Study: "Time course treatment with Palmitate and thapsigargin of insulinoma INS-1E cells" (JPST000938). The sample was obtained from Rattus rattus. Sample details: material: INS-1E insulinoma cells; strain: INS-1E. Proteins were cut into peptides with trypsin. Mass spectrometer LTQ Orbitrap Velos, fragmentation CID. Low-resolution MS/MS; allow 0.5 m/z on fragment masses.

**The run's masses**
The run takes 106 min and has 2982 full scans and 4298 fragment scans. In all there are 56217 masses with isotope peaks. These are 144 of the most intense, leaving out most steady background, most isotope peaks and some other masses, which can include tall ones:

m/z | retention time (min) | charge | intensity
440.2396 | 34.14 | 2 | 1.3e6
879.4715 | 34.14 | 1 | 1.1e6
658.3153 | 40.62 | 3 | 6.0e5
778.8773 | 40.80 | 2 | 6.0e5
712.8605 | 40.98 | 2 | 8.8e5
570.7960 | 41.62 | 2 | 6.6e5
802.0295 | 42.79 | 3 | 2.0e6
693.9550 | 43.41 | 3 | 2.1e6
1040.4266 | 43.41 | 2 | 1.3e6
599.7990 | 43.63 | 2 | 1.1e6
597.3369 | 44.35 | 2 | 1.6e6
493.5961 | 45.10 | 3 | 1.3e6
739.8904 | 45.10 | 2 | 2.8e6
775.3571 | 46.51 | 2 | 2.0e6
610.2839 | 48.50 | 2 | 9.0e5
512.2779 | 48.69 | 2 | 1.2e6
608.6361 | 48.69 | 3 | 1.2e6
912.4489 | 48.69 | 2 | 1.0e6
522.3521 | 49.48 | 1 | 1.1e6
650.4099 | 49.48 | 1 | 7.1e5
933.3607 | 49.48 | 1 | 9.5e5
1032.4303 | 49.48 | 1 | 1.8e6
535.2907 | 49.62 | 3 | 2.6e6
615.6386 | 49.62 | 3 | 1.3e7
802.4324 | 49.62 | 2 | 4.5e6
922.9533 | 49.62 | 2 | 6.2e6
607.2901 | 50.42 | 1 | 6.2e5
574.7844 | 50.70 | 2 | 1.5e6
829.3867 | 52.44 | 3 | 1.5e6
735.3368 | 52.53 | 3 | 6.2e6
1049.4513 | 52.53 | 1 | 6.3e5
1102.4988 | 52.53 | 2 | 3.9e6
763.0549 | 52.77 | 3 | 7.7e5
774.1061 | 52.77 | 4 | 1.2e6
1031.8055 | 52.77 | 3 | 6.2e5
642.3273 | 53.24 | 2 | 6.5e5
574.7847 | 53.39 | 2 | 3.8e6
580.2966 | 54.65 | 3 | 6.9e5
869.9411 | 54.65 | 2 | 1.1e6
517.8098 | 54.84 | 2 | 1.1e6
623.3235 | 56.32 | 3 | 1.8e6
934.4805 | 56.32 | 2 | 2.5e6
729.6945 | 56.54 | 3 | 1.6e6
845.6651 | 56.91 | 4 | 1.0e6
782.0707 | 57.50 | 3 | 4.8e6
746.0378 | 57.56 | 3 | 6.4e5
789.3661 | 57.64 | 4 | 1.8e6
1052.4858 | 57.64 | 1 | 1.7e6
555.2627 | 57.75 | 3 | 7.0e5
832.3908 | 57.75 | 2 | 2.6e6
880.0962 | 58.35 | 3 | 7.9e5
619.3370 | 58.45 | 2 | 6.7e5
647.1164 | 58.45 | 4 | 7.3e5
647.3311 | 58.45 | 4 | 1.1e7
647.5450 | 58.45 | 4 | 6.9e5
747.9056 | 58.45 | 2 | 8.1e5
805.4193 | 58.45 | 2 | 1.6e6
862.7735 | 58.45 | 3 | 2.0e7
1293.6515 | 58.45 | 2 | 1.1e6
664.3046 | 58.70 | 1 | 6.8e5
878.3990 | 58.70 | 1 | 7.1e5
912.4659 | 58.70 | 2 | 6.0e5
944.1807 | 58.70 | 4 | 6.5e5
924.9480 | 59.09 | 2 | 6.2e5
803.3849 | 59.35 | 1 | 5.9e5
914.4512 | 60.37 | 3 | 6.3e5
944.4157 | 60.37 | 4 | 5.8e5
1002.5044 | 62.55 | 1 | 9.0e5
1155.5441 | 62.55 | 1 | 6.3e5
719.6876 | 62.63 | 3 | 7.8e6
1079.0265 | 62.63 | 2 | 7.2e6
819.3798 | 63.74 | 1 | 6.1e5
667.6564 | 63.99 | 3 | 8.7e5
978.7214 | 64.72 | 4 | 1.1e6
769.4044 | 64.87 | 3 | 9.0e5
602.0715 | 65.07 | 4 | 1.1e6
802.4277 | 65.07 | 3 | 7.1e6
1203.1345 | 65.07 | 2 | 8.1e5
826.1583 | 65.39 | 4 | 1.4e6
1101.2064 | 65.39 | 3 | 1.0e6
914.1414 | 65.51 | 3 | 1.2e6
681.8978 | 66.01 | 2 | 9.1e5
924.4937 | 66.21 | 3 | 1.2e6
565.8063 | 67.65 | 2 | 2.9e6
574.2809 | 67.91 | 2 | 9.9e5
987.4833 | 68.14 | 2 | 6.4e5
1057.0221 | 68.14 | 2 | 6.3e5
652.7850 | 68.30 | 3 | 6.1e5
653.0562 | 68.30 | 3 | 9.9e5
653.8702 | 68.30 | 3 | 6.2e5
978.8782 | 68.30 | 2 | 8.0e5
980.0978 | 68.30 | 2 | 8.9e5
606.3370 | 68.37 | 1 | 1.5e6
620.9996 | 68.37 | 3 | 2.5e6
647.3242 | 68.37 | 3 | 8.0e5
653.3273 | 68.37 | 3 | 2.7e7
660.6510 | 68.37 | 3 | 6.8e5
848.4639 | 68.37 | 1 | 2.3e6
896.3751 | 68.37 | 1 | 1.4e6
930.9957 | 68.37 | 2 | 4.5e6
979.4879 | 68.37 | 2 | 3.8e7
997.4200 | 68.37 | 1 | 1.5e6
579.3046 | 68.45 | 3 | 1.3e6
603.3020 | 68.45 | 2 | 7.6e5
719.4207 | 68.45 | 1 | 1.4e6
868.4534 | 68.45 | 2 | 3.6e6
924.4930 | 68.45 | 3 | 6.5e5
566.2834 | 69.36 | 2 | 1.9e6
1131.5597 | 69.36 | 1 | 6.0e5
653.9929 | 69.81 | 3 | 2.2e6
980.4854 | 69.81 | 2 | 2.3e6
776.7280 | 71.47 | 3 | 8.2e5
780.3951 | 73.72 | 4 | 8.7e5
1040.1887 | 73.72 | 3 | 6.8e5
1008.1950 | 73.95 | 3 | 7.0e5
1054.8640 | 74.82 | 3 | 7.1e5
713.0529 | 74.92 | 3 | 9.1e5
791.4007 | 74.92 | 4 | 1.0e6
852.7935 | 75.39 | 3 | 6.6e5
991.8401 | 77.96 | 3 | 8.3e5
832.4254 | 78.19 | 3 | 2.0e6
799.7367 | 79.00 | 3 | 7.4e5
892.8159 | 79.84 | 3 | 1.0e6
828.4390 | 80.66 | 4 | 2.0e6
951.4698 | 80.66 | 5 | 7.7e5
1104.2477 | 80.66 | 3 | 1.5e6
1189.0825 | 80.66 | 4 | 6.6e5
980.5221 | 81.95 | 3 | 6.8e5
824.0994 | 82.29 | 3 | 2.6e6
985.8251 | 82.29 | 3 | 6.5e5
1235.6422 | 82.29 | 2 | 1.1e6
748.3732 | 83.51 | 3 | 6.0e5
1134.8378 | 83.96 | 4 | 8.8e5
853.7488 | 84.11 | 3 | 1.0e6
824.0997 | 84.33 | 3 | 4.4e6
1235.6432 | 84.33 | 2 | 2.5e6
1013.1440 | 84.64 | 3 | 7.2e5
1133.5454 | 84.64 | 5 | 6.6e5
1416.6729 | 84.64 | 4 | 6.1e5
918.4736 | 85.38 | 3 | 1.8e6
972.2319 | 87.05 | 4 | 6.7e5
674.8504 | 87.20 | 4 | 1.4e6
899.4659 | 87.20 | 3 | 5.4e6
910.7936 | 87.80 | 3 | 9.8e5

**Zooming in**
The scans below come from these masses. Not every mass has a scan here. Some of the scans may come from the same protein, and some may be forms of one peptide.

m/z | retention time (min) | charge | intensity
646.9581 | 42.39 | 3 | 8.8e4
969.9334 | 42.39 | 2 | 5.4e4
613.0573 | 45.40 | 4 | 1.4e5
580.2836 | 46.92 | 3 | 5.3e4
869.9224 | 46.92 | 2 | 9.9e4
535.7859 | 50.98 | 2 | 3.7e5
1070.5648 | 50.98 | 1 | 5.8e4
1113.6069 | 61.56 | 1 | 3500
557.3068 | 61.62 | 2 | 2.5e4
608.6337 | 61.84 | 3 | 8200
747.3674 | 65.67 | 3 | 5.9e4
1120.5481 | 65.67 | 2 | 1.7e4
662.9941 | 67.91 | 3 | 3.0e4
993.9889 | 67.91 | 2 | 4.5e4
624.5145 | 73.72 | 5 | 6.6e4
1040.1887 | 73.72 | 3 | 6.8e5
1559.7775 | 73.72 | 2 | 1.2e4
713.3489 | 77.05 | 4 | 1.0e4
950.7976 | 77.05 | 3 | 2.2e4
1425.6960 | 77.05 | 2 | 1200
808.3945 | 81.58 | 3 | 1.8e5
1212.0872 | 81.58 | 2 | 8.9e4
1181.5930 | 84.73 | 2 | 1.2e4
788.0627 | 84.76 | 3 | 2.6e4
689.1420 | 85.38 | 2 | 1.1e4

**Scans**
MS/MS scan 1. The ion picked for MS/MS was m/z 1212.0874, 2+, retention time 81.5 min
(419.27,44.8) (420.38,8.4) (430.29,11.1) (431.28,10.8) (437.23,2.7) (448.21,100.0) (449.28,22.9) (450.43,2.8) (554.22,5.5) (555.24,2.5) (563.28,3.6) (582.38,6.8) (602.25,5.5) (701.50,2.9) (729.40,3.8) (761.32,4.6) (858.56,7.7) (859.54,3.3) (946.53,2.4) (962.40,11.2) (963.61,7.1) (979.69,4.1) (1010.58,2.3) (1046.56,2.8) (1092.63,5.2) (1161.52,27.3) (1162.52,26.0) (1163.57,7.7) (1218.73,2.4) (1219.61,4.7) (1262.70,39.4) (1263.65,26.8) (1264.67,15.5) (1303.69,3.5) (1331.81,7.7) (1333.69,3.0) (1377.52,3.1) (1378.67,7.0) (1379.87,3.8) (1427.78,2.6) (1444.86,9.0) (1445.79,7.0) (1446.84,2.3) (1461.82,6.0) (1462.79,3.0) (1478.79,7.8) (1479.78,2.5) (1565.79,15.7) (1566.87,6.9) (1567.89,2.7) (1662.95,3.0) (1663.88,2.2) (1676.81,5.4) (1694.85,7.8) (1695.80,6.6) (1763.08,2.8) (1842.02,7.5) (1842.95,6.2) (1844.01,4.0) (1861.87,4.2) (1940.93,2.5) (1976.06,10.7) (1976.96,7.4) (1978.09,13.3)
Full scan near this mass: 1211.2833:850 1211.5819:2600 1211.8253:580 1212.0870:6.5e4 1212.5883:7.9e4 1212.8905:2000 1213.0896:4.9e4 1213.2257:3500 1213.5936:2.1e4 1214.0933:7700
Assignment: [iTRAQ8plex]-NYFESTDGLIW[Dioxidation]VVDSADR 0.90
Peak identities:
- b1, 419.27
- b1+i, 420.38
- y4-H2O, 430.29
- y4, 448.21
- y4+i, 449.28
- y5, 563.28
- b2, 582.38
- a3, 701.50
- b3, 729.40
- y7, 761.32
- b4, 858.56
- b4+i, 859.54
- y8-NH3, 962.40
- y8, 979.69
- b6, 1046.56
- y9, 1092.63
- b7, 1161.52
- b8, 1218.73
- y11, 1262.70
- y11+i, 1263.65
- a9, 1303.69
- b9, 1331.81
- b10-NH3, 1427.78
- b10, 1444.86
- b10+i, 1445.79
- y13-NH3, 1461.82
- y13-NH3+i, 1462.79
- y13, 1478.79
- y13+i, 1479.78
- y14, 1565.79
- y14+i, 1566.87
- b11, 1662.95
- b11+i, 1663.88
- y15-H2O, 1676.81
- y15, 1694.85
- y15+i, 1695.80
- y16, 1842.02
- b14, 1976.06
- b14+i, 1976.96

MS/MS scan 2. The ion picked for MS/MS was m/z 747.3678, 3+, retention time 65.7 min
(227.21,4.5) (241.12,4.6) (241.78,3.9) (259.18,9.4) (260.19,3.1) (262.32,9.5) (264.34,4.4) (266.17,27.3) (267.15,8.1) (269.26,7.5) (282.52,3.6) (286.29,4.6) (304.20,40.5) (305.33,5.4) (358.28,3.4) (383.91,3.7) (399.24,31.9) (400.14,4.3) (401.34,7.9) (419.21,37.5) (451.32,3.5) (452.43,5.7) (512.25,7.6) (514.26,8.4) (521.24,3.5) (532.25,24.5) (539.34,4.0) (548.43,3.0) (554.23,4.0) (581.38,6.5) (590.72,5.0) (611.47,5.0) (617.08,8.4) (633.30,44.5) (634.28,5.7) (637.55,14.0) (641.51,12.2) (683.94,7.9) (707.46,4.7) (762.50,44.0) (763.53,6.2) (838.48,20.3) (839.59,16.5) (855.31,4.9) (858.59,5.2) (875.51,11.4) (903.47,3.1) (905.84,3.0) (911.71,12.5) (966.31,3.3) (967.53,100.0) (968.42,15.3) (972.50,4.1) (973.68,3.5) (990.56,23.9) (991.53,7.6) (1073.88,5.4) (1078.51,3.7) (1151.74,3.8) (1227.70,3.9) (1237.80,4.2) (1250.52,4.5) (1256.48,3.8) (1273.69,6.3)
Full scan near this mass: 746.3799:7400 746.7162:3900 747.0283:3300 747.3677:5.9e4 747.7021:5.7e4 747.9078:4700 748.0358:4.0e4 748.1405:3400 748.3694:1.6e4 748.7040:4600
Assignment: [iTRAQ8plex]-M[Oxidation]ESGIEPSVDLETLDER 0.99
Peak identities:
- y2-H2O, 286.29
- y2, 304.20
- y3, 419.21
- b1, 452.43
- y4-H2O, 514.26
- y4, 532.25
- b2, 581.38
- b9-H2O^2, 617.08
- y5, 633.30
- y5+i, 634.28
- y11^2, 637.55
- b4-H2O, 707.46
- y6, 762.50
- y6+i, 763.53
- b5, 838.48
- y7, 875.51
- b14^2, 911.71
- b6, 967.53
- b6+i, 968.42
- y8-H2O, 972.50
- y8, 990.56
- y8+i, 991.53
- b8, 1151.74
- b9, 1250.52
- y11, 1273.69

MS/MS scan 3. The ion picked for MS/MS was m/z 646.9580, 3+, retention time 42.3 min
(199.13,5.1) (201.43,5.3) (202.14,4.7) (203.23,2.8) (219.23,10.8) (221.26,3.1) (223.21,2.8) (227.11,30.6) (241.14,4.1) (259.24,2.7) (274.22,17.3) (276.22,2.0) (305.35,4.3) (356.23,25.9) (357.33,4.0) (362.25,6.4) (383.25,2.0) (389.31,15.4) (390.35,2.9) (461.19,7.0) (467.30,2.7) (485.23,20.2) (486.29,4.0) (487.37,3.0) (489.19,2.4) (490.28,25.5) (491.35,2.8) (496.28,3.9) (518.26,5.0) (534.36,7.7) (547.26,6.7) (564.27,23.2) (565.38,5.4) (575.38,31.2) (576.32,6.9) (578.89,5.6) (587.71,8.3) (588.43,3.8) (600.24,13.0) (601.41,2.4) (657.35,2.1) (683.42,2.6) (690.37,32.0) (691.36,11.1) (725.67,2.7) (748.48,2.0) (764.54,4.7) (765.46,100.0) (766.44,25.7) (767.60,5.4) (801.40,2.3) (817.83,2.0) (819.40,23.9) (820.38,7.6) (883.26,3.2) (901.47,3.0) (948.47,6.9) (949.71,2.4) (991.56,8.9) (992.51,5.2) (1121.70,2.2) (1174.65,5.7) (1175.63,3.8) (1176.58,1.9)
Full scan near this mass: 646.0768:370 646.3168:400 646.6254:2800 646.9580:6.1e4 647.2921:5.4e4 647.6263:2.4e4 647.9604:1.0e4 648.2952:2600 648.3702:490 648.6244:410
Assignment: [iTRAQ8plex]-GQGW[Dioxidation]PEEEDGEDVR 0.90
Peak identities:
- y2, 274.22
- b1, 362.25
- y3, 389.31
- y3+i, 390.35
- b2, 490.28
- b2+i, 491.35
- y4, 518.26
- y5, 575.38
- y5+i, 576.32
- y10^2, 587.71
- y6, 690.37
- y6+i, 691.36
- b4-NH3, 748.48
- b4, 765.46
- b4+i, 766.44
- y7-H2O, 801.40
- y7, 819.40
- y7+i, 820.38
- y8, 948.47
- b6, 991.56
- b6+i, 992.51
- y10, 1174.65
- y10+i, 1175.63

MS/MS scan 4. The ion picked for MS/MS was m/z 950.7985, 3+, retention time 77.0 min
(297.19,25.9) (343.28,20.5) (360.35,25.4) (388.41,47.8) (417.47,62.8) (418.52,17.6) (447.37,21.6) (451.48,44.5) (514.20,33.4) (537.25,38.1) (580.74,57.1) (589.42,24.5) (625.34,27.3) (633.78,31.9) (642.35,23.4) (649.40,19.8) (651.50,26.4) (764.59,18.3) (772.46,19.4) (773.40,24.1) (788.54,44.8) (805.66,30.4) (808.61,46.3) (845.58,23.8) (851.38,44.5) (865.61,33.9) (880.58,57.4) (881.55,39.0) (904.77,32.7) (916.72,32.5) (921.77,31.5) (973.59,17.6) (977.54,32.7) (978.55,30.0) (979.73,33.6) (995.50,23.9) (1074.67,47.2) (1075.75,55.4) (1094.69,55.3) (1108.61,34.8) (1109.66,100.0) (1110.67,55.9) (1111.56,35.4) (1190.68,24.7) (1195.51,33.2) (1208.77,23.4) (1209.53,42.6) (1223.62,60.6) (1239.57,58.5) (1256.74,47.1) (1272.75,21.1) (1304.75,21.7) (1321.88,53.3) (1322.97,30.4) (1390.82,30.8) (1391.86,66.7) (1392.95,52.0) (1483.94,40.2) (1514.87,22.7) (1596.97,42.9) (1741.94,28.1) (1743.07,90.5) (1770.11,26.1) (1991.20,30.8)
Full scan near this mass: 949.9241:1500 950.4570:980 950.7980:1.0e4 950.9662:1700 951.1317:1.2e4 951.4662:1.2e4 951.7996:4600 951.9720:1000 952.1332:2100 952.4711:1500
Assignment: [iTRAQ8plex]-INAGFGDDLNC[Carbamidomethyl]IFNDDNAEK[iTRAQ8plex] 0.99
Peak identities:
- y1, 451.48
- y3, 651.50
- y5, 880.58
- y5+i, 881.55
- b7, 979.73
- y6, 995.50
- b8, 1094.69
- y7, 1109.66
- y7+i, 1110.67
- b9-NH3, 1190.68
- y8, 1256.74
- b10-NH3, 1304.75
- b10, 1321.88
- b10+i, 1322.97
- b13, 1741.94

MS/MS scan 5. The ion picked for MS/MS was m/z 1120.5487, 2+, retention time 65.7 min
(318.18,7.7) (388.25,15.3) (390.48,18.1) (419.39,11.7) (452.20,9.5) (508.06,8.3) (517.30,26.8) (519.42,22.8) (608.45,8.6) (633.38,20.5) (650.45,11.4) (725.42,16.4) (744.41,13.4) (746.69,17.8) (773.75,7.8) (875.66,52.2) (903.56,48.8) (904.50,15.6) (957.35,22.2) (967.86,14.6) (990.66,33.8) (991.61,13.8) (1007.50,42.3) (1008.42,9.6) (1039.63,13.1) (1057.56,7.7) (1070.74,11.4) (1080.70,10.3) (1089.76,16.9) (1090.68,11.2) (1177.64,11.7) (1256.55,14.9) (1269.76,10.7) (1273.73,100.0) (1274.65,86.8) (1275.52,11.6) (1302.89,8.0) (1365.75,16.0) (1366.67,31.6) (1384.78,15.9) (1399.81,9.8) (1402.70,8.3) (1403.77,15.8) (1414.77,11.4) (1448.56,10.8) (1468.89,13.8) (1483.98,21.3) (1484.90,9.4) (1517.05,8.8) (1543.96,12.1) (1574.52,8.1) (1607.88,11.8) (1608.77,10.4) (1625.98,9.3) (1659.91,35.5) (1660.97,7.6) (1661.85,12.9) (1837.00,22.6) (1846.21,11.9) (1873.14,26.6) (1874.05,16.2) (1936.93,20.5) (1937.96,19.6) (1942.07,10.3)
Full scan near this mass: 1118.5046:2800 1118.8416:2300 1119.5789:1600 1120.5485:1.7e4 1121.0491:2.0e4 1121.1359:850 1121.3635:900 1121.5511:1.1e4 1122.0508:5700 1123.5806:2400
Same neutral mass as scan 2, at another charge and at about the same time. The peaks in common include scan 2's b1, y3, y5, y7, y8 and y11.
Assignment: [iTRAQ8plex]-M[Oxidation]ESGIEPSVDLETLDER 0.99
Peak identities:
- y3, 419.39
- b1, 452.20
- y5, 633.38
- b3-H2O, 650.45
- b4, 725.42
- y6-H2O, 744.41
- y7, 875.66
- y8, 990.66
- y8+i, 991.61
- y9, 1089.76
- y9+i, 1090.68
- y11, 1273.73
- y11+i, 1274.65
- b10, 1365.75
- y12-H2O, 1384.78
- y12, 1402.70
- b12, 1607.88
- b12+i, 1608.77
- y15, 1659.91
- y15+i, 1660.97
- b15, 1936.93
- b15+i, 1937.96

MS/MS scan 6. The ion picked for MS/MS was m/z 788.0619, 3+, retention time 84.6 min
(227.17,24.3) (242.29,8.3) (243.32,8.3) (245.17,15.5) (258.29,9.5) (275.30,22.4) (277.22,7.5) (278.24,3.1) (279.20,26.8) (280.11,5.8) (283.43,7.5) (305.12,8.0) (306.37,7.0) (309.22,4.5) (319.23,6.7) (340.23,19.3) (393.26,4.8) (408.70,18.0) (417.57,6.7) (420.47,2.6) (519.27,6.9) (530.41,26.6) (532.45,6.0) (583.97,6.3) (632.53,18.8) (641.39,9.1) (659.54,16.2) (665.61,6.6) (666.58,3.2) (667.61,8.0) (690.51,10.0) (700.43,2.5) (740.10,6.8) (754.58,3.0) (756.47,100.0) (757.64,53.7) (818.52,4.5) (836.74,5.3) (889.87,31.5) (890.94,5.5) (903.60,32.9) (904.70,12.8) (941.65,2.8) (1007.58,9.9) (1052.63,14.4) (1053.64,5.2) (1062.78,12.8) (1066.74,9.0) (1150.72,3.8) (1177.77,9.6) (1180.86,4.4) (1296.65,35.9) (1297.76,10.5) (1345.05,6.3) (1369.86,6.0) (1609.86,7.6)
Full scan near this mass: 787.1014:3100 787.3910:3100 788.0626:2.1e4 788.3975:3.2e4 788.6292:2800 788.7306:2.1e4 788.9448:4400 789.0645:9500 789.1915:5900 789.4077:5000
Assignment: [iTRAQ8plex]-DVIQEYDEYFPEILER 0.99
Peak identities:
- b1, 420.47
- b2, 519.27
- y4, 530.41
- b3, 632.53
- y5-H2O, 641.39
- y5, 659.54
- y6, 756.47
- y6+i, 757.64
- y7, 903.60
- y7+i, 904.70
- b6, 1052.63
- b6+i, 1053.64
- y8, 1066.74
- b7-NH3, 1150.72
- b8, 1296.65
- b8+i, 1297.76

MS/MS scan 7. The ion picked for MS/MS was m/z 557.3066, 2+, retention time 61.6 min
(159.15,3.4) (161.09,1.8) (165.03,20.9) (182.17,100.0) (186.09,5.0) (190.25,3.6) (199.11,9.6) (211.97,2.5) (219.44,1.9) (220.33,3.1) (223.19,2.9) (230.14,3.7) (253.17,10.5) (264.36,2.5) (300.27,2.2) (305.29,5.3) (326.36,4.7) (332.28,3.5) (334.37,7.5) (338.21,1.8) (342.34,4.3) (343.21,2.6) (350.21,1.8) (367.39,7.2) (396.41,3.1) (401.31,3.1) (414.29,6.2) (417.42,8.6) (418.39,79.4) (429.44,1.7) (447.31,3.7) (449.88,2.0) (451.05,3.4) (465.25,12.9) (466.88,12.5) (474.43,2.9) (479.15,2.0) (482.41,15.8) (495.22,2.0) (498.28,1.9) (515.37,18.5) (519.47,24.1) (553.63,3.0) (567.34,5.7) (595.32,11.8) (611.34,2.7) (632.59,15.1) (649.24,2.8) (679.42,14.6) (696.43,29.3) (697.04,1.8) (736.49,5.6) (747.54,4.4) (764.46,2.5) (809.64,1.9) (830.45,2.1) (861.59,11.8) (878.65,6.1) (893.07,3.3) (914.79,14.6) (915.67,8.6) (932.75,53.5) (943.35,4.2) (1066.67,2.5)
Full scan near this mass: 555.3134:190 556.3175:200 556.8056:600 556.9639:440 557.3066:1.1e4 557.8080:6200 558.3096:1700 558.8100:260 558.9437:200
Assignment: [iTRAQ8plex]-ITLDNAY 0.99
Peak identities:
- y1, 182.17
- y2, 253.17
- y3-NH3, 350.21
- y3, 367.39
- b1, 418.39
- y4-NH3, 465.25
- y4, 482.41
- b2, 519.47
- y5, 595.32
- b3, 632.59
- y6-NH3, 679.42
- y6, 696.43
- b4, 747.54
- b5, 861.59
- b6, 932.75

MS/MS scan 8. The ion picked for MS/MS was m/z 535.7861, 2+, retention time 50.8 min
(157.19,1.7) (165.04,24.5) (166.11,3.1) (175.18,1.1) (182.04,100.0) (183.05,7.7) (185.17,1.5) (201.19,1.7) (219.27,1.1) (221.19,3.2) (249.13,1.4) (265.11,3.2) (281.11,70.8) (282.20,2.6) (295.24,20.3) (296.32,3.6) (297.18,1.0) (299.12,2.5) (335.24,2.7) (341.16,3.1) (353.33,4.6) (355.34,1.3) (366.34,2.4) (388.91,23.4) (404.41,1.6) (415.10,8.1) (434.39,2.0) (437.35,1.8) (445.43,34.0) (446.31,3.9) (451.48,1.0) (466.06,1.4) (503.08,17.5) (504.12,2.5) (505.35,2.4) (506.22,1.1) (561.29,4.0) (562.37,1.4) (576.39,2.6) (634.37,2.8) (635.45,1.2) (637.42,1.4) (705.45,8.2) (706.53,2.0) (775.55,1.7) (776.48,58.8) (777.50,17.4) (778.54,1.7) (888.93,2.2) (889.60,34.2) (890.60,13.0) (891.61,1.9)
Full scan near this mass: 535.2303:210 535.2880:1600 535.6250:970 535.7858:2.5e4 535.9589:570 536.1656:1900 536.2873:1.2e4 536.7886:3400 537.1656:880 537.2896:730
Assignment: [iTRAQ8plex]-EAEAAIY 0.99
Peak identities:
- y1-NH3, 165.04
- y1, 182.04
- y2, 295.24
- y3, 366.34
- b1, 434.39
- b2, 505.35
- b3, 634.37
- b3+i, 635.45
- b4, 705.45
- b4+i, 706.53
- b5, 776.48
- b5+i, 777.50
- b6, 889.60
- b6+i, 890.60

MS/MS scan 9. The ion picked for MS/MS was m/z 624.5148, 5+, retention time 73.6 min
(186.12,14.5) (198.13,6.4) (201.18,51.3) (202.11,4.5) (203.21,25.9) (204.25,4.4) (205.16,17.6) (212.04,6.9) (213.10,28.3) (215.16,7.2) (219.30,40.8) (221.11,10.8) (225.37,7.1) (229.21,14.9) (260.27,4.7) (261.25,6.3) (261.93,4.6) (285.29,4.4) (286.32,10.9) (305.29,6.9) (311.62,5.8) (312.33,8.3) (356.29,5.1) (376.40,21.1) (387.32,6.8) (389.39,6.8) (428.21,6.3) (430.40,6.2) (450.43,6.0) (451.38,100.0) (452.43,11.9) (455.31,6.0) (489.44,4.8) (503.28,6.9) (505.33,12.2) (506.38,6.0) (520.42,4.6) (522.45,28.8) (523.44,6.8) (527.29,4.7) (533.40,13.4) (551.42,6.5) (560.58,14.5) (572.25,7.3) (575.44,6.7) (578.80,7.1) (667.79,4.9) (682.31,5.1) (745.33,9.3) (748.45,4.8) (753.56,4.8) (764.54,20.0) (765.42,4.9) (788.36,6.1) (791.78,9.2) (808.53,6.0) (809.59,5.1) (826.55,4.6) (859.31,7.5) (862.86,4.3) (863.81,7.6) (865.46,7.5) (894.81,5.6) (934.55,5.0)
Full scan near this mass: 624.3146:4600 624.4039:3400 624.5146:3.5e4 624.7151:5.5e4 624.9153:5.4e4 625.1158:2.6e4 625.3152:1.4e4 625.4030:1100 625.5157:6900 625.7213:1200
Assignment: [iTRAQ8plex]-AEGSDVANAVLDGADC[Carbamidomethyl]IM[Oxidation]LSGETAK[iTRAQ8plex] 0.99
Peak identities:
- y3^2, 312.33
- b1, 376.40
- y1, 451.38
- y1+i, 452.43
- b2, 505.33
- y2, 522.45
- y2+i, 523.44
- b9^2, 560.58
- b5, 764.54
- b5+i, 765.42
- y12^2, 808.53
- b7, 934.55

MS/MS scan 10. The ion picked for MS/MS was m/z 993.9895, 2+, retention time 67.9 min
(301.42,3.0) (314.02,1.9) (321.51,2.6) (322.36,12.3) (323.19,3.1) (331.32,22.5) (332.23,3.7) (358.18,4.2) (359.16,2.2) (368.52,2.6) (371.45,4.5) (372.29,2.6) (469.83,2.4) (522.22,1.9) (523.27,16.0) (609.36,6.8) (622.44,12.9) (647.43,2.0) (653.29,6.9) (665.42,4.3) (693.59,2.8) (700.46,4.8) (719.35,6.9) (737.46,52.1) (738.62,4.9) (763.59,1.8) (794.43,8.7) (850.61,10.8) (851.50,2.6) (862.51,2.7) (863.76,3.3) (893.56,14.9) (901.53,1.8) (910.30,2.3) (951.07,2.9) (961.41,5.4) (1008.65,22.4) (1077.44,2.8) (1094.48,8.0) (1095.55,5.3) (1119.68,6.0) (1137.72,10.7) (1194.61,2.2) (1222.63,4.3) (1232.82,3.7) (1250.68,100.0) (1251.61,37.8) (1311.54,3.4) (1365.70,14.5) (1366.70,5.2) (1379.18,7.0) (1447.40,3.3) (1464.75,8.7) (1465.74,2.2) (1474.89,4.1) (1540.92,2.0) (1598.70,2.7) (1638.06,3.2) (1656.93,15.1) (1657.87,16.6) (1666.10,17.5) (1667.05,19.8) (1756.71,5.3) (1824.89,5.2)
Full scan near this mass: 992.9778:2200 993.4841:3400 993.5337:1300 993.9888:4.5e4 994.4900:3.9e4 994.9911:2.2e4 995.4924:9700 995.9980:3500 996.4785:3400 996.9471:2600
Assignment: [iTRAQ8plex]-W[Dioxidation]VDGVDEIQYDVGR 0.90
Peak identities:
- y3, 331.32
- b1, 523.27
- y5, 609.36
- b2, 622.44
- y6 or b3, 737.46
- b4, 794.43
- y7, 850.61
- y7+i, 851.50
- b5, 893.56
- b6, 1008.65
- y9, 1094.48
- y9+i, 1095.55
- b7-H2O, 1119.68
- b7, 1137.72
- a8, 1222.63
- y11, 1250.68
- y11+i, 1251.61
- y12, 1365.70
- y12+i, 1366.70
- y13, 1464.75
- y13+i, 1465.74
- b11, 1656.93
- b11+i, 1657.87

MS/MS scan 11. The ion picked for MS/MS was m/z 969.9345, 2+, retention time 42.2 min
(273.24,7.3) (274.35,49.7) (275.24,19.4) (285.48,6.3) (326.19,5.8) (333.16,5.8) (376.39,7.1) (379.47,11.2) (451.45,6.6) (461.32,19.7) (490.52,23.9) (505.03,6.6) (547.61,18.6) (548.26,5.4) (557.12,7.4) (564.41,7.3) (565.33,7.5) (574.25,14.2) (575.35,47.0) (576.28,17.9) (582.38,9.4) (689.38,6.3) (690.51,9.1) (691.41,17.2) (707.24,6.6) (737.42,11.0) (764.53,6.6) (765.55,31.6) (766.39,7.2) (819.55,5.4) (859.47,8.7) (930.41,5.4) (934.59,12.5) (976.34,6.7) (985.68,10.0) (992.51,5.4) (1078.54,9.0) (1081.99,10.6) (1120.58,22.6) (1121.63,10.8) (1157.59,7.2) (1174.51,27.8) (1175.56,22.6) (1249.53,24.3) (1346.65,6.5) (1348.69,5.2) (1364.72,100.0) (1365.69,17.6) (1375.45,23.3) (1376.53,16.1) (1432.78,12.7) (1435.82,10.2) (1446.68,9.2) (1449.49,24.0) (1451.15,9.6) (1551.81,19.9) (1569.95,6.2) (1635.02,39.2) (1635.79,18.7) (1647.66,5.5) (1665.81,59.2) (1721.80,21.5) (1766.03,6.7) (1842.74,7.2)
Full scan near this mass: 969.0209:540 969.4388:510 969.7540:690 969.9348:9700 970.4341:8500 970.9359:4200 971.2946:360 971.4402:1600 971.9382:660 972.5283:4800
Same neutral mass as scan 3, in a different charge state and at about the same time. Recurring here: scan 3's b2, b4, y2, y5, y6, y7 and y10.
Assignment: [iTRAQ8plex]-GQGW[Dioxidation]PEEEDGEDVR 0.90
Peak identities:
- y2, 274.35
- b2, 490.52
- b3, 547.61
- y5, 575.35
- y5+i, 576.28
- y6, 690.51
- a4, 737.42
- b4, 765.55
- b4+i, 766.39
- y7, 819.55
- y8-H2O, 930.41
- b7, 1120.58
- b7+i, 1121.63
- y10-NH3, 1157.59
- y10, 1174.51
- y10+i, 1175.56
- b8, 1249.53
- b9-H2O, 1346.65
- b9, 1364.72
- b9+i, 1365.69
- y12-NH3, 1432.78
- y12, 1449.49
- b12-H2O, 1647.66
- b12, 1665.81

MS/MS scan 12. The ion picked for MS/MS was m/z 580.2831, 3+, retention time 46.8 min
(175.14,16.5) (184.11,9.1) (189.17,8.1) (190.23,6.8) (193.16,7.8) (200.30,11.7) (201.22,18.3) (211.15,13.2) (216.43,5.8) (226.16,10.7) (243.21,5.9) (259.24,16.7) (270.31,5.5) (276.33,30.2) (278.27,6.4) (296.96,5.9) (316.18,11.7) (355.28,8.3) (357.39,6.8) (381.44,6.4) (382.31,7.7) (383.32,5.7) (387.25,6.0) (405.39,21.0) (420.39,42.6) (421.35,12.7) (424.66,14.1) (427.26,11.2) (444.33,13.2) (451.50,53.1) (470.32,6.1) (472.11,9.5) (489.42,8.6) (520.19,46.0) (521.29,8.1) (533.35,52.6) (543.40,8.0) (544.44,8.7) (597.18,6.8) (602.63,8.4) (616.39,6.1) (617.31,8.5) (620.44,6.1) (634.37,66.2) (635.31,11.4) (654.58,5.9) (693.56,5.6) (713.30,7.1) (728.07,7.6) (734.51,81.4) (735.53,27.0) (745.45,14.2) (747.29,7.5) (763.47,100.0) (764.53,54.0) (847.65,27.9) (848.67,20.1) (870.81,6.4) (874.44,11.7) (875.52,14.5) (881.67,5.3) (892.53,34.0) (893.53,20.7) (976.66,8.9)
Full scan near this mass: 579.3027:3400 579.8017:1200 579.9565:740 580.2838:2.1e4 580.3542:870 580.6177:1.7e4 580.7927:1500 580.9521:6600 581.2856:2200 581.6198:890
Assignment: [iTRAQ8plex]-DISNLEENDETR 0.99
Peak identities:
- y1, 175.14
- y2-NH3, 259.24
- y2, 276.33
- y6^2, 382.31
- y3-H2O, 387.25
- y3, 405.39
- b1, 420.39
- b1+i, 421.35
- y4, 520.19
- y4+i, 521.29
- b2, 533.35
- b7-H2O^2, 544.44
- y5-H2O, 616.39
- b3, 620.44
- y5, 634.37
- y5+i, 635.31
- b4, 734.51
- b4+i, 735.53
- y6-H2O, 745.45
- y6, 763.47
- y6+i, 764.53
- b5, 847.65
- y7-NH3, 875.52
- y7, 892.53
- y7+i, 893.53
- b6, 976.66

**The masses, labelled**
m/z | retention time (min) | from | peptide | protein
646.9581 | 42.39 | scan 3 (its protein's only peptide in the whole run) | [iTRAQ8plex]-GQGW[Dioxidation]PEEEDGEDVR | Mylk (rests on one peptide)
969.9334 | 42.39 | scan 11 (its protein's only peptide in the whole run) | [iTRAQ8plex]-GQGW[Dioxidation]PEEEDGEDVR | Mylk (rests on one peptide)
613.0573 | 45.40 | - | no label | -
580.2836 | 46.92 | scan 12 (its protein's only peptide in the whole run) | [iTRAQ8plex]-DISNLEENDETR | Slc6a17 (rests on one peptide)
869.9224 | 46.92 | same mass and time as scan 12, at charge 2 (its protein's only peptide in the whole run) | [iTRAQ8plex]-DISNLEENDETR | Slc6a17 (rests on one peptide)
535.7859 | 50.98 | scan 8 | [iTRAQ8plex]-EAEAAIY | a variant or close relative of Pkm
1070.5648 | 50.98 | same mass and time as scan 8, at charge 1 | [iTRAQ8plex]-EAEAAIY | a variant or close relative of Pkm
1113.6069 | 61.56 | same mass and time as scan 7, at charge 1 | [iTRAQ8plex]-ITLDNAY | Pkm
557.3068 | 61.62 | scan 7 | [iTRAQ8plex]-ITLDNAY | Pkm
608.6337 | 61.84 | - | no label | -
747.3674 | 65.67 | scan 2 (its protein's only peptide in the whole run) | [iTRAQ8plex]-M[Oxidation]ESGIEPSVDLETLDER | Gid8 (rests on one peptide)
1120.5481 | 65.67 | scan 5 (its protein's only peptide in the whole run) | [iTRAQ8plex]-M[Oxidation]ESGIEPSVDLETLDER | Gid8 (rests on one peptide)
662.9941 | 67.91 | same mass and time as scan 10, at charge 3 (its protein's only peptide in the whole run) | [iTRAQ8plex]-W[Dioxidation]VDGVDEIQYDVGR | Stx16 (rests on one peptide)
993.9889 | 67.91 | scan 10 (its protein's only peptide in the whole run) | [iTRAQ8plex]-W[Dioxidation]VDGVDEIQYDVGR | Stx16 (rests on one peptide)
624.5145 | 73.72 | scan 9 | [iTRAQ8plex]-AEGSDVANAVLDGADC[Carbamidomethyl]IM[Oxidation]LSGETAK[iTRAQ8plex] | Pkm
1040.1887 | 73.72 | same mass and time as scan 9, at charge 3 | [iTRAQ8plex]-AEGSDVANAVLDGADC[Carbamidomethyl]IM[Oxidation]LSGETAK[iTRAQ8plex] | Pkm
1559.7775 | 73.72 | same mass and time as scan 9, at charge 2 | [iTRAQ8plex]-AEGSDVANAVLDGADC[Carbamidomethyl]IM[Oxidation]LSGETAK[iTRAQ8plex] | Pkm
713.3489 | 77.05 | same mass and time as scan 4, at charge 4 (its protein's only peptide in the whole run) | [iTRAQ8plex]-INAGFGDDLNC[Carbamidomethyl]IFNDDNAEK[iTRAQ8plex] | Polr2a (rests on one peptide)
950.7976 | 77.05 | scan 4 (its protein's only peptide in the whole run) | [iTRAQ8plex]-INAGFGDDLNC[Carbamidomethyl]IFNDDNAEK[iTRAQ8plex] | Polr2a (rests on one peptide)
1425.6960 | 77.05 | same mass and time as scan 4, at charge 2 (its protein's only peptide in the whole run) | [iTRAQ8plex]-INAGFGDDLNC[Carbamidomethyl]IFNDDNAEK[iTRAQ8plex] | Polr2a (rests on one peptide)
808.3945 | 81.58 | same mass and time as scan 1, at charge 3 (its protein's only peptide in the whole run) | [iTRAQ8plex]-NYFESTDGLIW[Dioxidation]VVDSADR | Arl2 (rests on one peptide)
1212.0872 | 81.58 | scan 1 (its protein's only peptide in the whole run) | [iTRAQ8plex]-NYFESTDGLIW[Dioxidation]VVDSADR | Arl2 (rests on one peptide)
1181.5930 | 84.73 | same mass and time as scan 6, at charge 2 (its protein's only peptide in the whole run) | [iTRAQ8plex]-DVIQEYDEYFPEILER | Trophinin (M0R5Z6) (rests on one peptide)
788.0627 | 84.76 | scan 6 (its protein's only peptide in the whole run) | [iTRAQ8plex]-DVIQEYDEYFPEILER | Trophinin (M0R5Z6) (rests on one peptide)
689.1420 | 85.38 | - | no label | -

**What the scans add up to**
- Scans 7, 8 and 9: 3 peptides of Pyruvate kinase PKM (Pkm, P11980, Rattus norvegicus) or of its close relatives.